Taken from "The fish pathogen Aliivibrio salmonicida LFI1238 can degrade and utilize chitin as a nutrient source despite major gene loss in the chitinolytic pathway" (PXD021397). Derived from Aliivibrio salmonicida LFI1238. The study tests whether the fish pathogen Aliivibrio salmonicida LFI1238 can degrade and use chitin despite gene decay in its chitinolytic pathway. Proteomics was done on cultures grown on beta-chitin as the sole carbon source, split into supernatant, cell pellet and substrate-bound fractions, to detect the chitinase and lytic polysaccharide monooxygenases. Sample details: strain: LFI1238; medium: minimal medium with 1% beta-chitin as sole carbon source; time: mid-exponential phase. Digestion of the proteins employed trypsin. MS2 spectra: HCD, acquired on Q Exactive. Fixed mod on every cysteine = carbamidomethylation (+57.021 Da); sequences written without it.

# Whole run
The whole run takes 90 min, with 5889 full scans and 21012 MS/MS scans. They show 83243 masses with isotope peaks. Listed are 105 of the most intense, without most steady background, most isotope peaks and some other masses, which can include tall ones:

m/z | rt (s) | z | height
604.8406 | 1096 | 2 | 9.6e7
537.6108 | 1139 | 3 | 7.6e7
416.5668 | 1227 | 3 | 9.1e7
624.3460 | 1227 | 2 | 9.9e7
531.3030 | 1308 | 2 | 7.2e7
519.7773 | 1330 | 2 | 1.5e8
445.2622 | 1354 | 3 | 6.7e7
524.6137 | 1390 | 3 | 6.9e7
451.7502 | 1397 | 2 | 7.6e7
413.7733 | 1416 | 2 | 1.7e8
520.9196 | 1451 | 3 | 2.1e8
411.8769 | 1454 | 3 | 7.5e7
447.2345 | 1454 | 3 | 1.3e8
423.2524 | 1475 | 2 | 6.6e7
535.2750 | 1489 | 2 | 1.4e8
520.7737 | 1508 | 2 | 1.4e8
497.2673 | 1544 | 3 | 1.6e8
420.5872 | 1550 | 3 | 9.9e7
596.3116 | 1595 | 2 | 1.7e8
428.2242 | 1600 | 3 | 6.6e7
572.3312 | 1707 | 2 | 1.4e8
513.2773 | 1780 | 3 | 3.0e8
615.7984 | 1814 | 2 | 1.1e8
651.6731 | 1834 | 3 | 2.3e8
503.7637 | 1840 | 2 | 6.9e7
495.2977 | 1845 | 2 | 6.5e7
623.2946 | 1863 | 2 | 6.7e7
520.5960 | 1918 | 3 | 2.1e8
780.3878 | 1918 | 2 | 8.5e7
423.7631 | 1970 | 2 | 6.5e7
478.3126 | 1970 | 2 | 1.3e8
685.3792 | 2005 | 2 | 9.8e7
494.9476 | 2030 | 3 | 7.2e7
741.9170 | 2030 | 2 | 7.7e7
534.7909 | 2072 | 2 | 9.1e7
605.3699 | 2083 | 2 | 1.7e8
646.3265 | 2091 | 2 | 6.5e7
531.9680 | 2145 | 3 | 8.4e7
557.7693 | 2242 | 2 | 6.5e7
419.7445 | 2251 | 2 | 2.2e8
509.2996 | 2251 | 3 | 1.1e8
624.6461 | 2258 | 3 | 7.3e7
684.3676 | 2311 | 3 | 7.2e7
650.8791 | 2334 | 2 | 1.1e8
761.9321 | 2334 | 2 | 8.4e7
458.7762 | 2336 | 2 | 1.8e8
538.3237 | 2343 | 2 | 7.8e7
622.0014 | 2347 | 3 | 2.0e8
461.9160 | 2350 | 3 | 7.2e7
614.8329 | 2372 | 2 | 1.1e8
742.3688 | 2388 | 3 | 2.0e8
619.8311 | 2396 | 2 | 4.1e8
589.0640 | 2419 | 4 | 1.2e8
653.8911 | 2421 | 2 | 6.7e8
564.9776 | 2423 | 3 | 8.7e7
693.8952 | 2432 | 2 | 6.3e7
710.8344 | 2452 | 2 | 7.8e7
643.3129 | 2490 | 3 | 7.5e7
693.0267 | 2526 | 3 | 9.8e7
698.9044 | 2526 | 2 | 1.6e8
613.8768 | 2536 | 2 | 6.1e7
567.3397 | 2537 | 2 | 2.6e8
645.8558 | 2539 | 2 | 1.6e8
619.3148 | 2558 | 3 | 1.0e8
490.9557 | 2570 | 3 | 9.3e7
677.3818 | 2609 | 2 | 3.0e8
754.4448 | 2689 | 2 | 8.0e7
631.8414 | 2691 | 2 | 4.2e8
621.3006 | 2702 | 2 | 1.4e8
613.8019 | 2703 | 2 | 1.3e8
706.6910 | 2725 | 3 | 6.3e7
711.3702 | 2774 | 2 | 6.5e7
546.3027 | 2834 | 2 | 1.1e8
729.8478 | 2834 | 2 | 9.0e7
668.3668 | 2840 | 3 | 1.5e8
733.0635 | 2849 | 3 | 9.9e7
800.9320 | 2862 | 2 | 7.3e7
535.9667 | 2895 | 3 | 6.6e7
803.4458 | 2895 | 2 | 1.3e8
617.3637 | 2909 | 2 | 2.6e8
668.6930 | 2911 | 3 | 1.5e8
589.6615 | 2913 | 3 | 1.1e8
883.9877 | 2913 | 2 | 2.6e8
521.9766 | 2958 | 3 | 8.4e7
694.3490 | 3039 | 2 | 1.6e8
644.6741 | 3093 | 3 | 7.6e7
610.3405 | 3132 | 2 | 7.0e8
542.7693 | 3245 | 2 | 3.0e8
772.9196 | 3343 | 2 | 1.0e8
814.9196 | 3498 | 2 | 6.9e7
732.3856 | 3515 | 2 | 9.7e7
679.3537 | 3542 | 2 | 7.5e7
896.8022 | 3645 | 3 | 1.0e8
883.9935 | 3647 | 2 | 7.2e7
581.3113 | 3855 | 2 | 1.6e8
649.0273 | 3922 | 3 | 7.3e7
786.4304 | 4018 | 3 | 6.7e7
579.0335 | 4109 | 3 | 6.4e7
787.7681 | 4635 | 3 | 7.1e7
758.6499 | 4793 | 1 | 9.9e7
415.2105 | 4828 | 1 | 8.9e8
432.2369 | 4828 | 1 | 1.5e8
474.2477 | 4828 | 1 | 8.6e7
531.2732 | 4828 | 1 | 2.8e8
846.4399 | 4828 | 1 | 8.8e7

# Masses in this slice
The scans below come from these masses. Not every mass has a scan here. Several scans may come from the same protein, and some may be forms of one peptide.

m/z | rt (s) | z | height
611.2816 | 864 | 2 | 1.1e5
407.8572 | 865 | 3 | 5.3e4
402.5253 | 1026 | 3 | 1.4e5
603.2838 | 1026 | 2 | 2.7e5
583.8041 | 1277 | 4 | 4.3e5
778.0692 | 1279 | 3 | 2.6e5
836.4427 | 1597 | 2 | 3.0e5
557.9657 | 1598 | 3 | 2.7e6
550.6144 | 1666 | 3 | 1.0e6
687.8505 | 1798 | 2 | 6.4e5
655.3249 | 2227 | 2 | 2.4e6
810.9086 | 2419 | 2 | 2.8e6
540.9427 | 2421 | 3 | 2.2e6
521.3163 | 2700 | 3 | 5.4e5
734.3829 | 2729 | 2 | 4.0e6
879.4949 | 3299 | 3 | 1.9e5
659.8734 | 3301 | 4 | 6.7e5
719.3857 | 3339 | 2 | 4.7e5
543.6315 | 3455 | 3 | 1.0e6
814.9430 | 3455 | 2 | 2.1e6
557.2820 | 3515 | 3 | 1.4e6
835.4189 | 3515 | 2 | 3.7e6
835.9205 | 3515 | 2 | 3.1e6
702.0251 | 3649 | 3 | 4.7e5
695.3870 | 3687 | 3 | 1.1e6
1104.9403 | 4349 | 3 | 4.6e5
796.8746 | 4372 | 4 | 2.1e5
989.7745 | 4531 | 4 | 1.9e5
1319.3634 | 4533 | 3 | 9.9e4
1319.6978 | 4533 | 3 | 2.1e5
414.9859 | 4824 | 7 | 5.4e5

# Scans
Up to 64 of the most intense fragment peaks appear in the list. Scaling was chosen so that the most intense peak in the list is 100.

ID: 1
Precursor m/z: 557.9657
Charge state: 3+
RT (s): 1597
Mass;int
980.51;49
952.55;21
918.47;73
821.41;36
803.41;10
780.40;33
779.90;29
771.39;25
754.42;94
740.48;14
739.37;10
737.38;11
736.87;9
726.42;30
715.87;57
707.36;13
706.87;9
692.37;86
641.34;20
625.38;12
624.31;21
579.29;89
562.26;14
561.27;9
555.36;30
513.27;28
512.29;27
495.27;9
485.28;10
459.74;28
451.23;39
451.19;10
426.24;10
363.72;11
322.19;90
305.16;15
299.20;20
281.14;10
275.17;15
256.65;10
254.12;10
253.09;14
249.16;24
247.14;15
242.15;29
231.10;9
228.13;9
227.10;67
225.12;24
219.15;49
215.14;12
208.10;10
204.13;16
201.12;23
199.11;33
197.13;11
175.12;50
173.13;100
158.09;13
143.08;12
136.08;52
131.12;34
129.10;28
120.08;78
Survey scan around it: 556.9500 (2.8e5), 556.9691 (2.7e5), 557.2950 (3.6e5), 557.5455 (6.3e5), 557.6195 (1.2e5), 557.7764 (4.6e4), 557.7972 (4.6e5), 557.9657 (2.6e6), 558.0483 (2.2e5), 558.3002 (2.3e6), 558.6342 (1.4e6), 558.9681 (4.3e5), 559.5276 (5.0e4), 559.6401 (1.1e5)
Call: LQNRLEPEIQEFR
Est. probability: 0.99
From: Heme uptake and utilization protein HuvZ (huvZ, B6EN22)
Matched peaks:
120.08,imm. F
158.09,y1-NH3
175.12,y1
199.11,internal EP-CO
225.12,b2-NH3
227.10,internal EP
242.15,b2
256.65,b4^2
281.14,y4-H2O^2
305.16,y2-NH3
322.19,y2
426.24,b7^2
451.23,y3
459.74,y7^2
495.27,b4-NH3
512.29,b4
513.27,internal NRLE
561.27,y4-H2O
562.26,y4-NH3
579.29,y4
625.38,b5
692.37,y5
706.87,y11-H2O^2
707.36,y11-NH3^2
715.87,y11^2
726.42,a6
754.42,b6
771.39,y12-NH3^2
779.90,y12^2
780.40,y12^2 M+1
803.41,y6-H2O
821.41,y6
918.47,y7
980.51,b8

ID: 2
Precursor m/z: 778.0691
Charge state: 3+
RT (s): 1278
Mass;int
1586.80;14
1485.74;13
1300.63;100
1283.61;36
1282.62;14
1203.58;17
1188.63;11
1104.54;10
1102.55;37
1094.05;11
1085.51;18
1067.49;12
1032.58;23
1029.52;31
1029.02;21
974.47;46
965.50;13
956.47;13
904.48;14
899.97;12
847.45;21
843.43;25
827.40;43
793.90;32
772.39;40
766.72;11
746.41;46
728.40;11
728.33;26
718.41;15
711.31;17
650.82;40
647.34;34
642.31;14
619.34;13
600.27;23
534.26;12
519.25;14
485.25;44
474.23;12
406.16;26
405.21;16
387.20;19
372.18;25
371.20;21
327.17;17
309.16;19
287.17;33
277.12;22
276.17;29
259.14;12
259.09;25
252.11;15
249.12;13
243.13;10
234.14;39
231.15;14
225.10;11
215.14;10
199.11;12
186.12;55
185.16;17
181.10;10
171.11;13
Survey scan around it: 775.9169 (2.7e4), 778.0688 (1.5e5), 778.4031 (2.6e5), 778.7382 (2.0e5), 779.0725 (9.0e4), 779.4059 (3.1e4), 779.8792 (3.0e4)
Call: KFEELVTGKPTQFVQDNHSK
Est. probability: 0.99
From: dTDP-4-dehydrorhamnose 3,5-epimerase (rmlC, B6EPD4)
Matched peaks:
171.11,internal PT-CO
181.10,internal PT-H2O
186.12,internal GK
199.11,internal PT
215.14,internal EL-CO
225.10,internal HS
234.14,y2
243.13,internal EL
249.12,internal FE-CO
252.11,internal NH
259.09,internal EE
259.14,b2-NH3
276.17,b2
277.12,internal FE
287.17,internal TGK
309.16,internal PTQ-H2O
327.17,internal PTQ
371.20,y3
372.18,internal EEL
387.20,b3-H2O
405.21,b3
406.16,internal FEE
474.23,internal PTQF
485.25,y4
519.25,internal FEEL
534.26,b4
600.27,y5
619.34,a5
642.31,y11-NH3^2
647.34,b5
650.82,y11^2
711.31,y6-NH3
718.41,a6
728.33,y6
728.40,b6-H2O
746.41,b6
772.39,p-NH3^3
793.90,y14^2
827.40,y7
843.43,y15^2
847.45,b7
899.97,y16^2
904.48,b8
956.47,y8-H2O
974.47,y8
1029.02,y18^2
1029.52,y18^2 M+1
1032.58,b9
1085.51,y9-NH3
1094.05,y19-NH3^2
1203.58,y10
1282.62,y11-H2O
1283.61,y11-NH3
1300.63,y11
1485.74,y13
1586.80,y14

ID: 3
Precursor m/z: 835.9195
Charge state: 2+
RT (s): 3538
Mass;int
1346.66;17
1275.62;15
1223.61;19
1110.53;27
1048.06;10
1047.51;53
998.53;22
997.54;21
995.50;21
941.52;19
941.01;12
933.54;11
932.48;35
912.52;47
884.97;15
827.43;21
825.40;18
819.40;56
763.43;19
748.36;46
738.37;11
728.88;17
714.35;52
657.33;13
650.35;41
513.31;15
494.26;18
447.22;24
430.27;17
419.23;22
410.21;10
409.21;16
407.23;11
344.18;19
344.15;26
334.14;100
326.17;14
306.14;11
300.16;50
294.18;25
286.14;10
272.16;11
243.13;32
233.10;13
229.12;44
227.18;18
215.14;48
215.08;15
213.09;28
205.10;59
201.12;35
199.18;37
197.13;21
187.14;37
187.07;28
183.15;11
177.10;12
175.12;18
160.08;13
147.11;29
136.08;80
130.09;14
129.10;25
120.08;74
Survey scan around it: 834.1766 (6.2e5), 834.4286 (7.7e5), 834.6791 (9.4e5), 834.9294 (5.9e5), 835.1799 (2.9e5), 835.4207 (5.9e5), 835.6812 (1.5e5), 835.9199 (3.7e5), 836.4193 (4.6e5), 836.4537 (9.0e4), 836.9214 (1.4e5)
Call: FGEIIDGLSSLEDFK via the M+1 peak
Est. probability: 0.99
From: Heme uptake and utilization protein HuvZ (huvZ, B6EN22)
Matched peaks:
120.08,imm. F
129.10,y1-H2O
130.09,y1-NH3
147.11,y1
177.10,a2
205.10,b2
286.14,internal IDG
294.18,y2
300.16,internal GEI
306.14,a3
334.14,b3
409.21,y3
419.23,a4
447.22,b4
657.33,b6-H2O
714.35,b7-H2O
738.37,y6
825.40,y7
827.43,b8-H2O
995.50,y9
1110.53,y10
1223.61,y11

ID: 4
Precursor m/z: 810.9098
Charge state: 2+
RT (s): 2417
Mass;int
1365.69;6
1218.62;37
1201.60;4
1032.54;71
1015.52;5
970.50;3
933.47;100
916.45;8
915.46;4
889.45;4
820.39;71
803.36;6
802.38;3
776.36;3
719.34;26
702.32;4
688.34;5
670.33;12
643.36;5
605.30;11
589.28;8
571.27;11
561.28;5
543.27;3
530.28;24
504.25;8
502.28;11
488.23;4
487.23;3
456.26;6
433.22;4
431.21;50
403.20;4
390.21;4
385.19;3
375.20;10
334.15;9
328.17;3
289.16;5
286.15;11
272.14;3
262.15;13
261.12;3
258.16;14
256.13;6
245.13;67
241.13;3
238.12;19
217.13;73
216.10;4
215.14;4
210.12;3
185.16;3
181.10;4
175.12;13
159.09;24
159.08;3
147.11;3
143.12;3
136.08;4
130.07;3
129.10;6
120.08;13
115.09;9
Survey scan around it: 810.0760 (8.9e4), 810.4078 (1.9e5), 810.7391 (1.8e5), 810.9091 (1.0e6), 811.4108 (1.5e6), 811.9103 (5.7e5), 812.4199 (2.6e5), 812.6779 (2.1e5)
Call: GTPFWVITNTNTNR
Est. probability: 0.99
From: Negative modulator of initiation of replication (seqA, B6EHM3)
Matched peaks:
120.08,imm. F
159.08,b2
159.09,imm. W
175.12,y1
215.14,internal IT
216.10,internal TN
217.13,internal PF-CO
238.12,b3-H2O
245.13,internal PF
256.13,b3
258.16,internal WV-CO
272.14,y2-NH3
286.15,internal WV
289.16,y2
334.15,internal FW
375.20,a4
385.19,b4-H2O
390.21,y3
403.20,b4
431.21,internal PFW
433.22,internal FWV
487.23,y4-NH3
504.25,y4
530.28,internal PFWV
561.28,a5
571.27,b5-H2O
589.28,b5
605.30,y5
643.36,internal PFWVI
670.33,b6-H2O
688.34,b6
702.32,y6-NH3
719.34,y6
802.38,y7-H2O
803.36,y7-NH3
820.39,y7
915.46,y8-H2O
916.45,y8-NH3
933.47,y8
1015.52,y9-NH3
1032.54,y9
1201.60,y10-NH3
1218.62,y10
1365.69,y11

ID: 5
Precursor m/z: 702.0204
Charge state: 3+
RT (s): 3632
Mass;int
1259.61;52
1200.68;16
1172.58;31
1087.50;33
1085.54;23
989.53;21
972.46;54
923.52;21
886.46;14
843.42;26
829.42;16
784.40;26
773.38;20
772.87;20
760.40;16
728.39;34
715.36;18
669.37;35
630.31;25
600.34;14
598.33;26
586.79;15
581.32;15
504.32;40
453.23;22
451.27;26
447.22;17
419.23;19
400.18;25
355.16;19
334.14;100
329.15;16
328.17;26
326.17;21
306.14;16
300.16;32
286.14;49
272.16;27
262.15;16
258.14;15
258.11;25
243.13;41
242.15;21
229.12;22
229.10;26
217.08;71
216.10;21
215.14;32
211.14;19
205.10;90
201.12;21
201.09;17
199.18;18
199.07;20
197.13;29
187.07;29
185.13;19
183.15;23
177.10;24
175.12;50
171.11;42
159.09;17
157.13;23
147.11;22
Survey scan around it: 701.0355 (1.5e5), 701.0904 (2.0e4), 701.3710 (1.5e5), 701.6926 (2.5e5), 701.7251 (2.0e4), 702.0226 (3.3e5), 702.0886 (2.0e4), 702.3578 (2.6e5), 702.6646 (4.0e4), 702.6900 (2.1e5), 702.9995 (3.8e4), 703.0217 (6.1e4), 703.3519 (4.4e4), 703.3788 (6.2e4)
Call: FGEIIDGLSSLEDFKMFR
Est. probability: 0.99
From: Heme uptake and utilization protein HuvZ (huvZ, B6EN22)
Matched peaks:
175.12,y1
177.10,a2
205.10,b2
258.14,internal GLS
286.14,internal IDG
300.16,internal GEI
306.14,a3
334.14,b3
419.23,a4
447.22,b4
453.23,y3
581.32,y4
586.79,y9^2
630.31,y10^2
715.36,y12^2
728.39,y5
772.87,y13^2
829.42,y14^2
843.42,y6
972.46,y7
1085.54,y8
1172.58,y9
1259.61,y10

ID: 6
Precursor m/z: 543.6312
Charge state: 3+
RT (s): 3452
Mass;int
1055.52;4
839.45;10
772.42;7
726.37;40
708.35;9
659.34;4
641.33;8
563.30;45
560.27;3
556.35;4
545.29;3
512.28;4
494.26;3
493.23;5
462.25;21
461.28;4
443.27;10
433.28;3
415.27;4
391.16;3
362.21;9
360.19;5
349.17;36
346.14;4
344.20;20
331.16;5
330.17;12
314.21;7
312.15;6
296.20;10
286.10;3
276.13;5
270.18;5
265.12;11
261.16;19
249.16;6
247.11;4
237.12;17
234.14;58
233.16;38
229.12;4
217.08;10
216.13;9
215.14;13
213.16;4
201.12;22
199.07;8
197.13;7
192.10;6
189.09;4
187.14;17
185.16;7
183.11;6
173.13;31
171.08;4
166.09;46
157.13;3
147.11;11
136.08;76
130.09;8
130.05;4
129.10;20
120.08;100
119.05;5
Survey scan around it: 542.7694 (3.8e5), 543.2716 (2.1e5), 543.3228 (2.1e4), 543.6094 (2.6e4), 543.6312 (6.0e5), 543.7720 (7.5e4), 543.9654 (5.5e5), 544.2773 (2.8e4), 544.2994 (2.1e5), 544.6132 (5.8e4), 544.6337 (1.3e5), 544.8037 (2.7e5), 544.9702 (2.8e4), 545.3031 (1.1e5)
Call: FLTVLSELYTIDSK
Est. probability: 0.99
From: Negative modulator of initiation of replication (seqA, B6EHM3)
Matched peaks:
120.08,imm. F
129.10,y1-H2O
130.09,y1-NH3
136.08,imm. Y
147.11,y1
166.09,y3-H2O^2
173.13,internal TV-CO
183.11,internal TV-H2O
185.16,internal VL-CO
187.14,internal LT-CO
189.09,internal SE-CO
197.13,internal LT-H2O
199.07,internal SE-H2O
201.12,internal TV
213.16,internal VL
215.14,internal LT
216.13,y2-H2O
217.08,internal SE
229.12,internal ID
233.16,a2
234.14,y2
237.12,internal YT-CO
247.11,internal YT-H2O
261.16,b2
265.12,internal YT
296.20,internal LTV-H2O
312.15,internal LSE-H2O
314.21,internal LTV
330.17,internal LSE
331.16,y3-H2O
344.20,b3-H2O
349.17,y3
362.21,b3
433.28,a4
443.27,b4-H2O
461.28,b4
462.25,y4
493.23,internal SELY
545.29,y5-H2O
556.35,b5-H2O
563.30,y5
708.35,y6-H2O
726.37,y6
772.42,b7-H2O
839.45,y7
1055.52,y9

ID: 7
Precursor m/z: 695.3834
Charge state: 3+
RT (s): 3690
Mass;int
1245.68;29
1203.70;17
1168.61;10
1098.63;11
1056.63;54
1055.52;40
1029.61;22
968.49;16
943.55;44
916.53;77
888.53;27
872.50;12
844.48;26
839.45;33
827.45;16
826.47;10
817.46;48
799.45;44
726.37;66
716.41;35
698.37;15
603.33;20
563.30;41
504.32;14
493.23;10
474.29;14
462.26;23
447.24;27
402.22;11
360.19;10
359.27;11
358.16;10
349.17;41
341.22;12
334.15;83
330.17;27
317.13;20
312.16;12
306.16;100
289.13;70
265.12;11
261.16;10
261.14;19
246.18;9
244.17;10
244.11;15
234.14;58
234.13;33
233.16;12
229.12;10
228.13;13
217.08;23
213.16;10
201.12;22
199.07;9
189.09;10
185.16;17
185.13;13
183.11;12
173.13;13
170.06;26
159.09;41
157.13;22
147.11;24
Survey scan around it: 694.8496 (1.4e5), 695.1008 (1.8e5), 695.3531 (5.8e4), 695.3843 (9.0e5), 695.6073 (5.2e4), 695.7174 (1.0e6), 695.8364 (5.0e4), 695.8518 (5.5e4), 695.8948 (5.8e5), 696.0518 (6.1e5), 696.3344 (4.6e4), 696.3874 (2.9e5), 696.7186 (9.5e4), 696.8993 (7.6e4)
Relative to scan 6, the neutral mass is about 455.26 Da heavier. Recurring here: scan 6's y1, y2, y3, y4, y5, y6, y7 and y9. Shifted by that mass: scan 6's b2 to 716.41 (b6 here), b3 to 817.46 (b7 here), b4 to 916.53 (b8 here).
Call: AIDRFLTVLSELYTIDSK
Est. probability: 0.99
From: Negative modulator of initiation of replication (seqA, B6EHM3)
Matched peaks:
147.11,y1
157.13,a2
173.13,internal TV-CO
183.11,internal TV-H2O
185.13,b2
185.16,internal VL-CO
189.09,internal SE-CO
199.07,internal SE-H2O
201.12,internal TV
213.16,internal VL
217.08,internal SE
229.12,internal ID
233.16,internal FL-CO
234.14,y2
261.16,internal FL
265.12,internal YT
312.16,internal LSE-H2O
330.17,internal LSE
349.17,y3
462.26,y4
493.23,internal SELY
563.30,y5
716.41,b6
726.37,y6
799.45,b7-H2O
817.46,b7
839.45,y7
888.53,a8
916.53,b8
968.49,y8
1029.61,b9
1055.52,y9
1098.63,b10-H2O
1168.61,y10
1245.68,b11

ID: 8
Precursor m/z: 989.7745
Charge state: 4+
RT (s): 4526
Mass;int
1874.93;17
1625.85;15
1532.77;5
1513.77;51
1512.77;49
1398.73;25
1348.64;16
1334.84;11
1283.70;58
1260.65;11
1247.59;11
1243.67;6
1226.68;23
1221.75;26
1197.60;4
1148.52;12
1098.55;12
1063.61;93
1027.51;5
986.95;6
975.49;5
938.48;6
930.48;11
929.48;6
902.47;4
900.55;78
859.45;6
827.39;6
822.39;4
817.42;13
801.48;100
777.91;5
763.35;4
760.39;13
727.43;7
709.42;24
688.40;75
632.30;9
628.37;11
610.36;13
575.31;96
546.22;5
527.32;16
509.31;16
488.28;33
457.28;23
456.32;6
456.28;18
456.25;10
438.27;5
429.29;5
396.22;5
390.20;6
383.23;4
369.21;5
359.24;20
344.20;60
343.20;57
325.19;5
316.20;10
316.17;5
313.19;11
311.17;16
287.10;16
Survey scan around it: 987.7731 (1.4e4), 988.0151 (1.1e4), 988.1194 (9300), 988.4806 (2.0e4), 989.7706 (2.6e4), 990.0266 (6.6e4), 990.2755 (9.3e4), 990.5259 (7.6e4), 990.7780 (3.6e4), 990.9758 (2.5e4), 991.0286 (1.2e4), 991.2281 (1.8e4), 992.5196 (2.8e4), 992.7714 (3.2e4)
Call: TLQLATVDSEGKPNVSYAPFVLLNDGYYVLISEIAR
Est. probability: 0.99
From: Heme uptake and utilization protein HuvZ (huvZ, B6EN22)
Matched peaks:
287.10,internal NDG
311.17,internal PNV
313.19,internal QLA
316.17,internal APF
325.19,b3-H2O
343.20,b3
344.20,internal PFV
359.24,y3
438.27,b4-H2O
456.25,internal LLND
456.28,b4
457.28,internal PFVL
488.28,y4
509.31,b5-H2O
527.32,b5
575.31,y5
610.36,b6-H2O
628.37,b6
632.30,internal PNVSYA
688.40,y6
709.42,b7-H2O
727.43,b7
801.48,y7
900.55,y8
902.47,b17^2
1063.61,y9
1226.68,y10
1283.70,y11
1398.73,y12
1512.77,y13
1513.77,y13 M+1
1625.85,y14
1874.93,b18

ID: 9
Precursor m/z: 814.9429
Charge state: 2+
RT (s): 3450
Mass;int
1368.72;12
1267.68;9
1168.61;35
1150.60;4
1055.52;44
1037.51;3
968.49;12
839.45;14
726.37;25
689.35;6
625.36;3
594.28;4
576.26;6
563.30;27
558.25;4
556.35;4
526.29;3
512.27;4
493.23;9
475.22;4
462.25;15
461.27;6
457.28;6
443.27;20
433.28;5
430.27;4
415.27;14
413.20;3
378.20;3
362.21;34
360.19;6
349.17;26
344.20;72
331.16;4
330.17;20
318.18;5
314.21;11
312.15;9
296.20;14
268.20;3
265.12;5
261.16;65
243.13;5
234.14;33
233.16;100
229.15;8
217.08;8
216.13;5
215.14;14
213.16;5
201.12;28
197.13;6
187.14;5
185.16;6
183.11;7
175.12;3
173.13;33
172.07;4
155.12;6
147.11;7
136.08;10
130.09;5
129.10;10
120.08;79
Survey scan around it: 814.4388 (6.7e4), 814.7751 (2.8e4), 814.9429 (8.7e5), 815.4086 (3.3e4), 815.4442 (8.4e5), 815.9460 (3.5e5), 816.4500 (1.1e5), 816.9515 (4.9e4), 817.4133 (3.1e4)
Same neutral mass as scan 6, in a different charge state and at about the same time. Shared peaks include scan 6's y1, y2, y3, y4, y5, y6, y7 and y9.
Call: FLTVLSELYTIDSK
Est. probability: 0.99
From: Negative modulator of initiation of replication (seqA, B6EHM3)
Matched peaks:
120.08,imm. F
129.10,y1-H2O
130.09,y1-NH3
136.08,imm. Y
147.11,y1
173.13,internal TV-CO
183.11,internal TV-H2O
185.16,internal VL-CO
187.14,internal LT-CO
197.13,internal LT-H2O
201.12,internal TV
213.16,internal VL
215.14,internal LT
216.13,y2-H2O
217.08,internal SE
233.16,a2
234.14,y2
243.13,internal EL
261.16,b2
265.12,internal YT
296.20,internal LTV-H2O
312.15,internal LSE-H2O
314.21,internal LTV
330.17,internal LSE
331.16,y3-H2O
344.20,b3-H2O
349.17,y3
360.19,internal LYT-H2O
362.21,b3
378.20,internal LYT
433.28,a4
443.27,b4-H2O
461.27,b4
462.25,y4
493.23,internal SELY
556.35,b5-H2O
563.30,y5
726.37,y6
839.45,y7
968.49,y8
1037.51,y9-H2O
1055.52,y9
1150.60,y10-H2O
1168.61,y10
1267.68,y11
1368.72,y12

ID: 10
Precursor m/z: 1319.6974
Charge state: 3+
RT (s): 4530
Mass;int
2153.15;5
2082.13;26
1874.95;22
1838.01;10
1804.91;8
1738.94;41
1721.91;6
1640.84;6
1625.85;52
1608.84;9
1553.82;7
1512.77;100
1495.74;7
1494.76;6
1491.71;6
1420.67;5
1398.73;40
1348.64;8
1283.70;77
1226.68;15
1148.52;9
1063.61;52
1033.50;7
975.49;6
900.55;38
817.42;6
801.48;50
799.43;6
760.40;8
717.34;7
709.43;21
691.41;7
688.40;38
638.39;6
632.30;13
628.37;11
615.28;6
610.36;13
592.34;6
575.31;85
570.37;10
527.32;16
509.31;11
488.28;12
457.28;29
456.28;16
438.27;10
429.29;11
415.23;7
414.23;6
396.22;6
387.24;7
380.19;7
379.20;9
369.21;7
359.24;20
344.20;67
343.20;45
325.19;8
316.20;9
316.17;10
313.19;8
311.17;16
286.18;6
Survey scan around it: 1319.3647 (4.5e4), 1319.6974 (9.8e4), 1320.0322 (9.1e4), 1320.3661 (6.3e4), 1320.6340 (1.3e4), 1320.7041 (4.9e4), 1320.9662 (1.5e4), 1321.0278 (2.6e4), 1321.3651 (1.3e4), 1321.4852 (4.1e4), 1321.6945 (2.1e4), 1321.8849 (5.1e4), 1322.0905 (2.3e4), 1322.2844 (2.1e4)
Call: TLQLATVDSEGKPNVSYAPFVLLNDGYYVLISEIAR via the M+1 peak
Est. probability: 0.99
From: Heme uptake and utilization protein HuvZ (huvZ, B6EN22)
Matched peaks:
286.18,internal LAT
311.17,internal PNV
313.19,internal QLA
316.17,internal APF
325.19,b3-H2O
343.20,b3
344.20,internal PFV
359.24,y3
414.23,internal QLAT
415.23,internal APFV
438.27,b4-H2O
456.28,b4
457.28,internal PFVL
488.28,y4
509.31,b5-H2O
527.32,b5
570.37,internal PFVLL
575.31,y5
610.36,b6-H2O
628.37,b6
632.30,internal PNVSYA
688.40,y6
709.43,b7-H2O
801.48,y7
900.55,y8
1063.61,y9
1226.68,y10
1283.70,y11
1398.73,y12
1494.76,y13-H2O
1495.74,y13-NH3
1512.77,y13
1553.82,b15
1608.84,y14-NH3
1625.85,y14
1640.84,b16
1721.91,y15-NH3
1738.94,y15
1838.01,y16
1874.95,b18
2082.13,y18
2153.15,y19

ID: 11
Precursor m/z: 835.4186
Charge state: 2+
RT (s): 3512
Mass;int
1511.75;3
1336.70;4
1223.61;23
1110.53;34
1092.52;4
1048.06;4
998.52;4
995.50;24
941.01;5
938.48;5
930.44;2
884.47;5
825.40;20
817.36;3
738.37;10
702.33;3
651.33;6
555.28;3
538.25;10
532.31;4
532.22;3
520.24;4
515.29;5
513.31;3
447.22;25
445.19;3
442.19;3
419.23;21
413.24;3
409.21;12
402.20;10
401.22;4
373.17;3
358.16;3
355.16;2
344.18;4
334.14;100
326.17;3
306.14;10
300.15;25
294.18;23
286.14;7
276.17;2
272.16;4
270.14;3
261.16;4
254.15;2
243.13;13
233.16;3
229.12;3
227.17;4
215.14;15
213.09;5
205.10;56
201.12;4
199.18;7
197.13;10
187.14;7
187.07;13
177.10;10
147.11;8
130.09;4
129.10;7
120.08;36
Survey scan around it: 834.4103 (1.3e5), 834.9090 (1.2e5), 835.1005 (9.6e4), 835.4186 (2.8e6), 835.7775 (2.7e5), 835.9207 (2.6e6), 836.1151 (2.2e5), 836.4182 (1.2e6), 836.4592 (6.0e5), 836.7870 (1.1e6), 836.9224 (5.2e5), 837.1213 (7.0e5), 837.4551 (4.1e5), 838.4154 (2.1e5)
Against scan 5, this peptide measures about 434.22 Da lighter. Shared peaks include scan 5's b2, b3 and b4. Shifted by that mass: that scan's y4 to 147.11 (y1 here), y5 to 294.18 (y2 here), y6 to 409.21 (y3 here), y7 to 538.25 (y4 here), y8 to 651.33 (y5 here).
Call: FGEIIDGLSSLEDFK
Est. probability: 0.99
From: Heme uptake and utilization protein HuvZ (huvZ, B6EN22)
Matched peaks:
120.08,imm. F
129.10,y1-H2O
130.09,y1-NH3
147.11,y1
177.10,a2
187.07,internal GE
199.18,internal II-CO
201.12,internal LS
205.10,b2
215.14,internal EI-CO
227.17,internal II
229.12,internal ID
243.13,internal EI
276.17,y2-H2O
286.14,internal IDG
294.18,y2
300.15,internal GEI
306.14,a3
334.14,b3
358.16,internal LED
373.17,internal DGLS
409.21,y3
413.24,internal GEII
419.23,a4
445.19,internal SLED
447.22,b4
520.24,y4-H2O
538.25,y4
651.33,y5
738.37,y6
825.40,y7
938.48,y8
995.50,y9
1092.52,y10-H2O
1110.53,y10
1223.61,y11
1336.70,y12

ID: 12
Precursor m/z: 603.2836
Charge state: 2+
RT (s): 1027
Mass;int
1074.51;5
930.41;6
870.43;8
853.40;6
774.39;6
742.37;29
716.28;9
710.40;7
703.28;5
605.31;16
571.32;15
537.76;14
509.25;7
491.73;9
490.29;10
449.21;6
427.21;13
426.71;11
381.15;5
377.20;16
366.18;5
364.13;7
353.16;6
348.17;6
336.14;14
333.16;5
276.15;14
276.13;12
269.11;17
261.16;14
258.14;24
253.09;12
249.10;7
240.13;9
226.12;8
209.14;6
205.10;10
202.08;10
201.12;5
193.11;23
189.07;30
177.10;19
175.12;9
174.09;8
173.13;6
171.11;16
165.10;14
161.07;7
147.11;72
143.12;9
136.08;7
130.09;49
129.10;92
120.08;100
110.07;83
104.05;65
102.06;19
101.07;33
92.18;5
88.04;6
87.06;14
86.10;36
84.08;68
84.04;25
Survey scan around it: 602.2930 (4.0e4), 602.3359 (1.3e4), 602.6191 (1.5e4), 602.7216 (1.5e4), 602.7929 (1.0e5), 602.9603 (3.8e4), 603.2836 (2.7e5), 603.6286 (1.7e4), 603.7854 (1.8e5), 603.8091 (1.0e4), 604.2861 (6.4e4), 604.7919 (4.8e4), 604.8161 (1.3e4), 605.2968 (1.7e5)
Call: MGFQHDLTEK
Est. probability: 0.99
From: Negative modulator of initiation of replication (seqA, B6EHM3)
Matched peaks:
84.04,imm. E-H2O
84.08,imm. K-NH3
86.10,imm. L/I
88.04,imm. D
101.07,imm. Q
102.06,imm. E
104.05,imm. M
110.07,imm. H
120.08,imm. F
129.10,y1-H2O
130.09,y1-NH3
147.11,y1
161.07,a2
177.10,internal GF-CO
189.07,b2
205.10,internal GF
253.09,internal HD
258.14,y2-H2O
276.13,internal FQ
276.15,y2
333.16,internal GFQ
336.14,b3
366.18,internal HDL
377.20,y3
381.15,internal QHD
426.71,y7-H2O^2
427.21,y7-NH3^2
490.29,y4
509.25,y8^2
537.76,y9^2
605.31,y5
716.28,b6
742.37,y6
853.40,y7-NH3
870.43,y7
930.41,b8
1074.51,y9

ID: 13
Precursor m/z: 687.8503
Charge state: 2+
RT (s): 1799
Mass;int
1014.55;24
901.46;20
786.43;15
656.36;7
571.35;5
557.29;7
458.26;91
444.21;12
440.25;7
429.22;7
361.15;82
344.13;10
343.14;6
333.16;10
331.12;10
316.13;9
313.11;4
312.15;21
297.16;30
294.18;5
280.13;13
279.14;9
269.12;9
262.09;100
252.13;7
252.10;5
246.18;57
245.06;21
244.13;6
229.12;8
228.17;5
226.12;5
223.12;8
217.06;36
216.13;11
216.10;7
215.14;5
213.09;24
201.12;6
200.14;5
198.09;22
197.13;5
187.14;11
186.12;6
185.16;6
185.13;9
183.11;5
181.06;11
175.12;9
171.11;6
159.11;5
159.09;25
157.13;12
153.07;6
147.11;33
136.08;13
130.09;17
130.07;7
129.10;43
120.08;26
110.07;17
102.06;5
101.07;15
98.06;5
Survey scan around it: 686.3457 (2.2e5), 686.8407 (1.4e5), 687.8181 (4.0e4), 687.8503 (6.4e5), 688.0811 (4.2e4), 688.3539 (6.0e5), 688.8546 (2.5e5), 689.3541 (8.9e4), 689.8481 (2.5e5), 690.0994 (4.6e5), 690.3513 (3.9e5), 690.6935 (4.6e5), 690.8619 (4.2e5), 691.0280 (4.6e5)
Call: M[+15.9949]NVIDTNIPDVK
Est. probability: 0.99
From: dTDP-4-dehydrorhamnose 3,5-epimerase (rmlC, B6EPD4)
Matched peaks:
129.10,y1-H2O
130.09,y1-NH3
147.11,y1
198.09,b2-CH4SO
201.12,internal ID-CO
213.09,internal PD
216.10,internal TN
228.17,y2-H2O
229.12,internal ID
245.06,b2-NH3
246.18,y2
262.09,b2
297.16,b3-CH4SO
312.15,internal PDV
313.11,internal DTN-H2O
331.12,internal DTN
333.16,a3
343.14,b3-H2O
344.13,b3-NH3
361.15,b3
440.25,y4-H2O
444.21,internal IDTN
458.26,y4
571.35,y5
786.43,y7
901.46,y8
1014.55,y9

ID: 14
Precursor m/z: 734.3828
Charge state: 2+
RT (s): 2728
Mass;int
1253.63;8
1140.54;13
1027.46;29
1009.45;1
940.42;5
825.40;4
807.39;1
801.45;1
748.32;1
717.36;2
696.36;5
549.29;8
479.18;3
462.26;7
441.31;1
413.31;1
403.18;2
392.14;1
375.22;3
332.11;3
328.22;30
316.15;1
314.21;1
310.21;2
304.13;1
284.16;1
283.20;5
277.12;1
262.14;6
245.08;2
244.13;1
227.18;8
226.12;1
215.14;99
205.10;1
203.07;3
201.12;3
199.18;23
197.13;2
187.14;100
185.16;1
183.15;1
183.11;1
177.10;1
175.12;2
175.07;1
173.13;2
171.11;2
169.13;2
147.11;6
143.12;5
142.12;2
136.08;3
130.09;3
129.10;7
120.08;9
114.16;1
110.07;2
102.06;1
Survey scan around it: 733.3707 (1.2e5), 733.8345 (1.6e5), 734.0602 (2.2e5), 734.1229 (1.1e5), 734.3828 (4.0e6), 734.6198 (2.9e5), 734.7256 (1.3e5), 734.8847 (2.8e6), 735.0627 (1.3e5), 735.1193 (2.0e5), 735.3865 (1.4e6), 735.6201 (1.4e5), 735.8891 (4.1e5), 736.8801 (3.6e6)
Call: TLLISDEFSSLDK
Est. probability: 0.99
From: Negative modulator of initiation of replication (seqA, B6EHM3)
Matched peaks:
102.06,imm. E
120.08,imm. F
129.10,y1-H2O
130.09,y1-NH3
147.11,y1
173.13,internal IS-CO
175.07,internal SS
183.11,internal IS-H2O
187.14,a2
197.13,b2-H2O
199.18,internal LL-CO
201.12,internal IS
203.07,internal SD
215.14,b2
227.18,internal LL
244.13,y2-H2O
245.08,internal DE
262.14,y2
277.12,internal EF
310.21,b3-H2O
314.21,internal LIS
316.15,internal ISD
328.22,b3
332.11,internal SDE
375.22,y3
392.14,internal DEF
403.18,internal SSLD
413.31,a4
441.31,b4
462.26,y4
479.18,internal SDEF
549.29,y5
696.36,y6
807.39,y7-H2O
825.40,y7
940.42,y8
1009.45,y9-H2O
1027.46,y9
1140.54,y10
1253.63,y11

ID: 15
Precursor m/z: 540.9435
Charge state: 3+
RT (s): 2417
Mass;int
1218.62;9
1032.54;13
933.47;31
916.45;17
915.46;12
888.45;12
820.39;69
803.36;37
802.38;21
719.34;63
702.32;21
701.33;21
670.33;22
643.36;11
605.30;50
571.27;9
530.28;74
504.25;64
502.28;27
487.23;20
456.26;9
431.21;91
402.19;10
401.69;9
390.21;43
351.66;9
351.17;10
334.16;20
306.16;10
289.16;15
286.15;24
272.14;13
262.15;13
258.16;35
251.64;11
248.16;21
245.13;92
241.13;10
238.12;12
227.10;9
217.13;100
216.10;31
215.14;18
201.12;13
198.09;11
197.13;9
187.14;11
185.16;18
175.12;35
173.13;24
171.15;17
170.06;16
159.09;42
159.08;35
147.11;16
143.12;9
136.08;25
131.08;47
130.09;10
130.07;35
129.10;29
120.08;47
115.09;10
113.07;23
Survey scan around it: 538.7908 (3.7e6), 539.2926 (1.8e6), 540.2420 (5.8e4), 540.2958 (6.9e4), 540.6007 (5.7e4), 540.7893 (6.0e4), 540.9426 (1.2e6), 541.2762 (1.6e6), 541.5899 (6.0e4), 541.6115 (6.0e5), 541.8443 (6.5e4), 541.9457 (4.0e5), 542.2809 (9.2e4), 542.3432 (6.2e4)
Same neutral mass as scan 4, in a different charge state and at about the same time. The peaks in common include scan 4's y3, y4, y5, y6, y7, y8, y9 and y10.
Call: GTPFWVITNTNTNR
Est. probability: 0.99
From: Negative modulator of initiation of replication (seqA, B6EHM3)
Matched peaks:
120.08,imm. F
131.08,a2
159.08,b2
159.09,imm. W
175.12,y1
187.14,internal IT-CO
197.13,internal IT-H2O
198.09,internal TN-H2O
215.14,internal IT
216.10,internal TN
217.13,internal PF-CO
238.12,b3-H2O
245.13,internal PF
258.16,internal WV-CO
272.14,y2-NH3
286.15,internal WV
289.16,y2
306.16,internal FW-CO
334.16,internal FW
351.17,y6-H2O^2
351.66,y6-NH3^2
390.21,y3
401.69,y7-H2O^2
402.19,y7-NH3^2
431.21,internal PFW
487.23,y4-NH3
504.25,y4
530.28,internal PFWV
571.27,b5-H2O
605.30,y5
643.36,internal PFWVI
670.33,b6-H2O
701.33,y6-H2O
702.32,y6-NH3
719.34,y6
802.38,y7-H2O
803.36,y7-NH3
820.39,y7
915.46,y8-H2O
916.45,y8-NH3
933.47,y8
1032.54,y9
1218.62,y10

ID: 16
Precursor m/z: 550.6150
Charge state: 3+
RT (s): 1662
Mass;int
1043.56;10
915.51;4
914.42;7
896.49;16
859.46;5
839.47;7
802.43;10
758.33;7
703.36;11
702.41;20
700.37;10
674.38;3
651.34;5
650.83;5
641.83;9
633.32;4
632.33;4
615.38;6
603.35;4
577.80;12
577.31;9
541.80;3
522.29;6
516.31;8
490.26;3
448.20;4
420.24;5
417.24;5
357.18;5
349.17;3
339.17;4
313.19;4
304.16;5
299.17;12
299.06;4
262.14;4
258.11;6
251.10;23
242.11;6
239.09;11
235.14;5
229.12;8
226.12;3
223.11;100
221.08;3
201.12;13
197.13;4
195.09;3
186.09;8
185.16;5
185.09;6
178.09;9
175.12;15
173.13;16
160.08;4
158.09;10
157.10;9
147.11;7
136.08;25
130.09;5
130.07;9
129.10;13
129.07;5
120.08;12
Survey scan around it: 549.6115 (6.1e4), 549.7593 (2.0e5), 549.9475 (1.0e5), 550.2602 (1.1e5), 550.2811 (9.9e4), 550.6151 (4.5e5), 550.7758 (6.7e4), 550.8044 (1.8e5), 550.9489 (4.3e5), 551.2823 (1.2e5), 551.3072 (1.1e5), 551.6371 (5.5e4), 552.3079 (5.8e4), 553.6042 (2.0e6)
Call: SYVEQFGHSVVIER
Est. probability: 0.99
From: DUF2442 domain-containing protein (VSAL_II0559, B6ERI0)
Matched peaks:
120.08,imm. F
136.08,imm. Y
158.09,y1-NH3
175.12,y1
195.09,internal GH
201.12,internal VE-CO
223.11,a2
229.12,internal VE
251.10,b2
258.11,internal EQ
304.16,y2
339.17,internal VEQ-H2O
357.18,internal VEQ
417.24,y3
420.24,y7^2
516.31,y4
522.29,y9^2
577.31,y10-H2O^2
577.80,y10-NH3^2
615.38,y5
641.83,y11-H2O^2
650.83,y11^2
651.34,y11^2 M+1
700.37,y12^2
702.41,y6
839.47,y7
896.49,y8
1043.56,y9

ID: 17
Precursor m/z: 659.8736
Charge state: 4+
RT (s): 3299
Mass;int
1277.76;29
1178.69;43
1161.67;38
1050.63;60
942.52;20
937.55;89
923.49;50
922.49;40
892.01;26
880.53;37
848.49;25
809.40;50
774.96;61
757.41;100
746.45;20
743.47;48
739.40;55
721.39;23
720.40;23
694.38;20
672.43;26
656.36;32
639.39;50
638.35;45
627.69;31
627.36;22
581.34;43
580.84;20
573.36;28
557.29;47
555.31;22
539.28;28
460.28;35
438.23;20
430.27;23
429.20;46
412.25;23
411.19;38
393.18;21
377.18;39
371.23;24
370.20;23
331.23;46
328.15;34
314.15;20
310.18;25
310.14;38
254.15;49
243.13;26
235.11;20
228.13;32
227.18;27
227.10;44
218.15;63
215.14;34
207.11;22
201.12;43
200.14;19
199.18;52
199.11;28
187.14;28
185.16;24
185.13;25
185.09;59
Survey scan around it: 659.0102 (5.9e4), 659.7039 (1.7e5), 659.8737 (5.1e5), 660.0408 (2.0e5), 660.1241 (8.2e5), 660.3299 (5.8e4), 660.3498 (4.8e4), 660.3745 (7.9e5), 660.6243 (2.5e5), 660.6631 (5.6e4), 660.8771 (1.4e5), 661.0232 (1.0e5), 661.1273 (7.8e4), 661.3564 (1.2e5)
Call: SLKPETTPSFGTLVQLGHAVIELAK
Est. probability: 0.99
From: DUF2442 domain-containing protein (VSAL_II0559, B6ERI0)
Matched peaks:
185.09,internal PS
185.13,internal LA
187.14,internal TL-CO
199.11,internal TP
200.14,y2-H2O
201.12,b2
207.11,internal SF-CO
215.14,internal TL
218.15,y2
227.10,internal PE
228.13,internal VQ
235.11,internal SF
243.13,internal IE
310.14,internal PET-H2O
328.15,internal PET
331.23,y3
370.20,b7-H2O^2
371.23,internal GTLV
393.18,internal SFGT
429.20,internal PETT
460.28,y4
555.31,b5
573.36,y5
580.84,y11-H2O^2
581.34,y11-NH3^2
627.36,y18^3
627.69,y18^3 M+1
638.35,b6-H2O
639.39,y12^2
656.36,b6
672.43,y6
721.39,b14-NH3^2
739.40,b7-H2O
743.47,y7
746.45,y14^2
757.41,b7
774.96,y15^2
848.49,y16^2
880.53,y8
892.01,y17^2
923.49,b9-H2O
937.55,y9
1050.63,y10
1161.67,y11-NH3
1178.69,y11
1277.76,y12
Likely also present: IITGVTASQALIDAAIEYK (3+), giving b2 227.18, y2 310.18, y6 694.38, y7 809.40, y8 922.49, b10 942.52

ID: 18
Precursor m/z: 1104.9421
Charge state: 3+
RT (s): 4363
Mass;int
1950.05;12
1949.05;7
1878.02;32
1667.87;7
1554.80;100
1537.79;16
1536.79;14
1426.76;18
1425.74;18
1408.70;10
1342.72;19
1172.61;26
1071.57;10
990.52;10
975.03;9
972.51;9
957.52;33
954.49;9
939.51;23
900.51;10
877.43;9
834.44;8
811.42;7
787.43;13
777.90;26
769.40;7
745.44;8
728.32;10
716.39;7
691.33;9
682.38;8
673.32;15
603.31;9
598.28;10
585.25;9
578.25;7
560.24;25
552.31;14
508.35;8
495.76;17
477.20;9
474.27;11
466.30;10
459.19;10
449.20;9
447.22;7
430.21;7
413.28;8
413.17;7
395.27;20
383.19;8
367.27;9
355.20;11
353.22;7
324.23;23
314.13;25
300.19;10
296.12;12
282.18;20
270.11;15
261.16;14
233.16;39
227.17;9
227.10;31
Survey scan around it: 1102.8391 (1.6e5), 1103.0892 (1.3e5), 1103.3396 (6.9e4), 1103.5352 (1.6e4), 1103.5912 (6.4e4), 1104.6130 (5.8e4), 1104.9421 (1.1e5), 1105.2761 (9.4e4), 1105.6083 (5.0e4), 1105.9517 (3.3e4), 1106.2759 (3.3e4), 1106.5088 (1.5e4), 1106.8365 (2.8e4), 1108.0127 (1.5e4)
Call: no peptide assigned

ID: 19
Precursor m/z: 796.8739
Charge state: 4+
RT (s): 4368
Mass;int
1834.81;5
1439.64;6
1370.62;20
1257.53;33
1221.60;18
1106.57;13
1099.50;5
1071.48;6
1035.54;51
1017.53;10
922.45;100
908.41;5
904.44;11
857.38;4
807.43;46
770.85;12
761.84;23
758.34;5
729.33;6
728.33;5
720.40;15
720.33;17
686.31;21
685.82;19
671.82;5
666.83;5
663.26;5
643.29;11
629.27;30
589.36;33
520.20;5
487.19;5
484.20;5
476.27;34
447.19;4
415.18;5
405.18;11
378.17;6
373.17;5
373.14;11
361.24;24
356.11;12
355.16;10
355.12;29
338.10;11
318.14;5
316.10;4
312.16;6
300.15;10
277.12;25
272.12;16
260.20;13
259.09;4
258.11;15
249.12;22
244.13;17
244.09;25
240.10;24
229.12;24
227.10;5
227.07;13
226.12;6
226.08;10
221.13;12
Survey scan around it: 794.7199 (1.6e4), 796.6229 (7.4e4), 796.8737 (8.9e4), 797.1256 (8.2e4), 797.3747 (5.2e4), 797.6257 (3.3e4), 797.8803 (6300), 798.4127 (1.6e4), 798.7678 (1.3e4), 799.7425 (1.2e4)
Call: no peptide assigned

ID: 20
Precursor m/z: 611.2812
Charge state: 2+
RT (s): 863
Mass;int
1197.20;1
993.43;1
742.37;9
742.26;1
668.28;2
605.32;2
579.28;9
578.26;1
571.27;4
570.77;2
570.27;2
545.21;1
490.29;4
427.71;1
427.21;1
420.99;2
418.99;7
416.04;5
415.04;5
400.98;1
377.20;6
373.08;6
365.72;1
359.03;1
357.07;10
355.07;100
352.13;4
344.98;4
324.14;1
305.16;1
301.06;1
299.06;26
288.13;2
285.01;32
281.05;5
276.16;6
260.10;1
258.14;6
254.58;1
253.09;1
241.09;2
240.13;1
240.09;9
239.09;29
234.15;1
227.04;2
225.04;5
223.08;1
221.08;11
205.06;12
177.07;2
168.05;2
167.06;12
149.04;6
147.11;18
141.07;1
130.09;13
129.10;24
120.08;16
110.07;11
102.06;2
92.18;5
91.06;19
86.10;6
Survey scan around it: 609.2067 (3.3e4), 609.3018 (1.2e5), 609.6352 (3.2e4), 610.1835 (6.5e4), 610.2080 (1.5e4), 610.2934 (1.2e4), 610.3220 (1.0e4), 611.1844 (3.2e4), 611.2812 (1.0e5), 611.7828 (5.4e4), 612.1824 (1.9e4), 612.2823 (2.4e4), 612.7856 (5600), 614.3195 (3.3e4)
Against scan 12, this peptide measures about 16.00 Da heavier. Recurring here: scan 12's y1, y2, y3, y4, y5 and y6. Shifted by that mass: that scan's b2 to 205.06, b3 to 352.13.
Call: M[+15.9949]GFQHDLTEK
Est. probability: 0.99
From: Negative modulator of initiation of replication (seqA, B6EHM3)
Matched peaks:
86.10,imm. L/I
102.06,imm. E
110.07,imm. H
120.08,imm. F
129.10,y1-H2O
130.09,y1-NH3
141.07,b2-CH4SO
147.11,y1
177.07,a2
205.06,b2
258.14,y2-H2O
276.16,y2
288.13,b3-CH4SO
324.14,a3
352.13,b3
377.20,y3
490.29,y4
579.28,p-CH4SO^2
605.32,y5
668.28,b6-CH4SO
742.37,y6

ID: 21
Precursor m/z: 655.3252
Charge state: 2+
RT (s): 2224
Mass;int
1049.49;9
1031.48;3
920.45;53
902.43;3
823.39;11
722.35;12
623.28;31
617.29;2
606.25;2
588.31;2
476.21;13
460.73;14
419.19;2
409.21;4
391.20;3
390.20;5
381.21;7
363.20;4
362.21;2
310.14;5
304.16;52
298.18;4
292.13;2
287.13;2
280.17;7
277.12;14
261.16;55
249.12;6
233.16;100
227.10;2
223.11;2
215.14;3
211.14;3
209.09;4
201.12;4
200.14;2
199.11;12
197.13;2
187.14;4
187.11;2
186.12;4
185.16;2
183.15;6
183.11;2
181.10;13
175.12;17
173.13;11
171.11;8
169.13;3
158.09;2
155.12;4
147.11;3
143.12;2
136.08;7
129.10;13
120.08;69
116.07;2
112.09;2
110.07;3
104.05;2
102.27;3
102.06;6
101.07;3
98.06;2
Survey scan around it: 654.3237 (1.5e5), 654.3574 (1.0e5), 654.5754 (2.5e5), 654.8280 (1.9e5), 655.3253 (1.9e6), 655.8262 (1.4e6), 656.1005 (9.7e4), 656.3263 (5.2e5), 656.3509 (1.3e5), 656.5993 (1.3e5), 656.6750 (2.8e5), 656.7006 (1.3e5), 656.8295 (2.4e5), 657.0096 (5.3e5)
Call: IFEPTVFGDER
Est. probability: 0.99
From: dTDP-4-dehydrorhamnose 3,5-epimerase (rmlC, B6EPD4)
Matched peaks:
102.06,imm. E
112.09,imm. R-NH3
120.08,imm. F
158.09,y1-NH3
171.11,internal PT-CO
173.13,internal TV-CO
175.12,y1
181.10,internal PT-H2O
183.11,internal TV-H2O
199.11,internal PT
201.12,internal TV
209.09,internal EP-H2O
227.10,internal EP
233.16,a2
249.12,internal FE-CO
261.16,b2
277.12,internal FE
280.17,internal PTV-H2O
287.13,y2-NH3
298.18,internal PTV
304.16,y2
362.21,a3
390.20,b3
419.19,y3
460.73,y8^2
476.21,y4
588.31,b5
606.25,y5-NH3
617.29,internal PTVFGD
623.28,y5
722.35,y6
823.39,y7
902.43,y8-H2O
920.45,y8
1031.48,y9-H2O
1049.49,y9

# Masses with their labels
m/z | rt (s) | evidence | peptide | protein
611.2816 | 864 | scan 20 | M[+15.9949]GFQHDLTEK | seqA
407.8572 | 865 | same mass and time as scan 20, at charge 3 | M[+15.9949]GFQHDLTEK | seqA
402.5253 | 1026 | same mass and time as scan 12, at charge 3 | MGFQHDLTEK | seqA
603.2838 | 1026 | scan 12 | MGFQHDLTEK | seqA
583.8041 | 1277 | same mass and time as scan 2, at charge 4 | KFEELVTGKPTQFVQDNHSK | rmlC
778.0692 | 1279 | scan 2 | KFEELVTGKPTQFVQDNHSK | rmlC
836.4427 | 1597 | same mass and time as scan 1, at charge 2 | LQNRLEPEIQEFR | huvZ
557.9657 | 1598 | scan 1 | LQNRLEPEIQEFR | huvZ
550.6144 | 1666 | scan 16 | SYVEQFGHSVVIER | DUF2442 domain-containing protein (B6ERI0)
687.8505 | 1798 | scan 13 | M[+15.9949]NVIDTNIPDVK | rmlC
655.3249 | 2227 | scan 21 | IFEPTVFGDER | rmlC
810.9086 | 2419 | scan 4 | GTPFWVITNTNTNR | seqA
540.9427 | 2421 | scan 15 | GTPFWVITNTNTNR | seqA
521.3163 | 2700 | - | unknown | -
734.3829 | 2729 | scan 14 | TLLISDEFSSLDK | seqA
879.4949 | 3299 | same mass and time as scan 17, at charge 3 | SLKPETTPSFGTLVQLGHAVIELAK | DUF2442 domain-containing protein (B6ERI0)
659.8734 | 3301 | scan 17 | SLKPETTPSFGTLVQLGHAVIELAK | DUF2442 domain-containing protein (B6ERI0)
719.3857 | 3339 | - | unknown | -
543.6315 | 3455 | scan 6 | FLTVLSELYTIDSK | seqA
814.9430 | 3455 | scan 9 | FLTVLSELYTIDSK | seqA
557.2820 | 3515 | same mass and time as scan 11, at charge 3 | FGEIIDGLSSLEDFK | huvZ
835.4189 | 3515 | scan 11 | FGEIIDGLSSLEDFK | huvZ
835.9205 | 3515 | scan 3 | FGEIIDGLSSLEDFK via the M+1 peak | huvZ
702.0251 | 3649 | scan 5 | FGEIIDGLSSLEDFKMFR | huvZ
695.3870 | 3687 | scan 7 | AIDRFLTVLSELYTIDSK | seqA
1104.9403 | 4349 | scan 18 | unknown | -
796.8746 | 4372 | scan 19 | unknown | -
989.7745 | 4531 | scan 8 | TLQLATVDSEGKPNVSYAPFVLLNDGYYVLISEIAR | huvZ
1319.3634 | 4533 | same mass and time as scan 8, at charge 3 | TLQLATVDSEGKPNVSYAPFVLLNDGYYVLISEIAR | huvZ
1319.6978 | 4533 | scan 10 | TLQLATVDSEGKPNVSYAPFVLLNDGYYVLISEIAR via the M+1 peak | huvZ
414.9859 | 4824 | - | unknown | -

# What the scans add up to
- Scans 1, 3, 5, 8, 10 and 11: 4 peptides of Heme uptake and utilization protein HuvZ (huvZ, B6EN22). These scans cover residues 10-22, 27-62 and 120-137 of its 176 residues.
- Scans 2, 13 and 21: 3 peptides of dTDP-4-dehydrorhamnose 3,5-epimerase (rmlC, B6EPD4). These scans cover residues 1-23 and 34-53 of its 185 residues.
- Scans 4, 6, 7, 9, 12, 14, 15 and 20: 5 peptides of Negative modulator of initiation of replication (seqA, B6EHM3). These scans cover residues 74-104, 141-154 and 166-175 of its 180 residues.
- Scans 16 and 17: 2 peptides of DUF2442 domain-containing protein (VSAL_II0559, B6ERI0). These scans cover residues 114-127 and 139-163 of its 174 residues.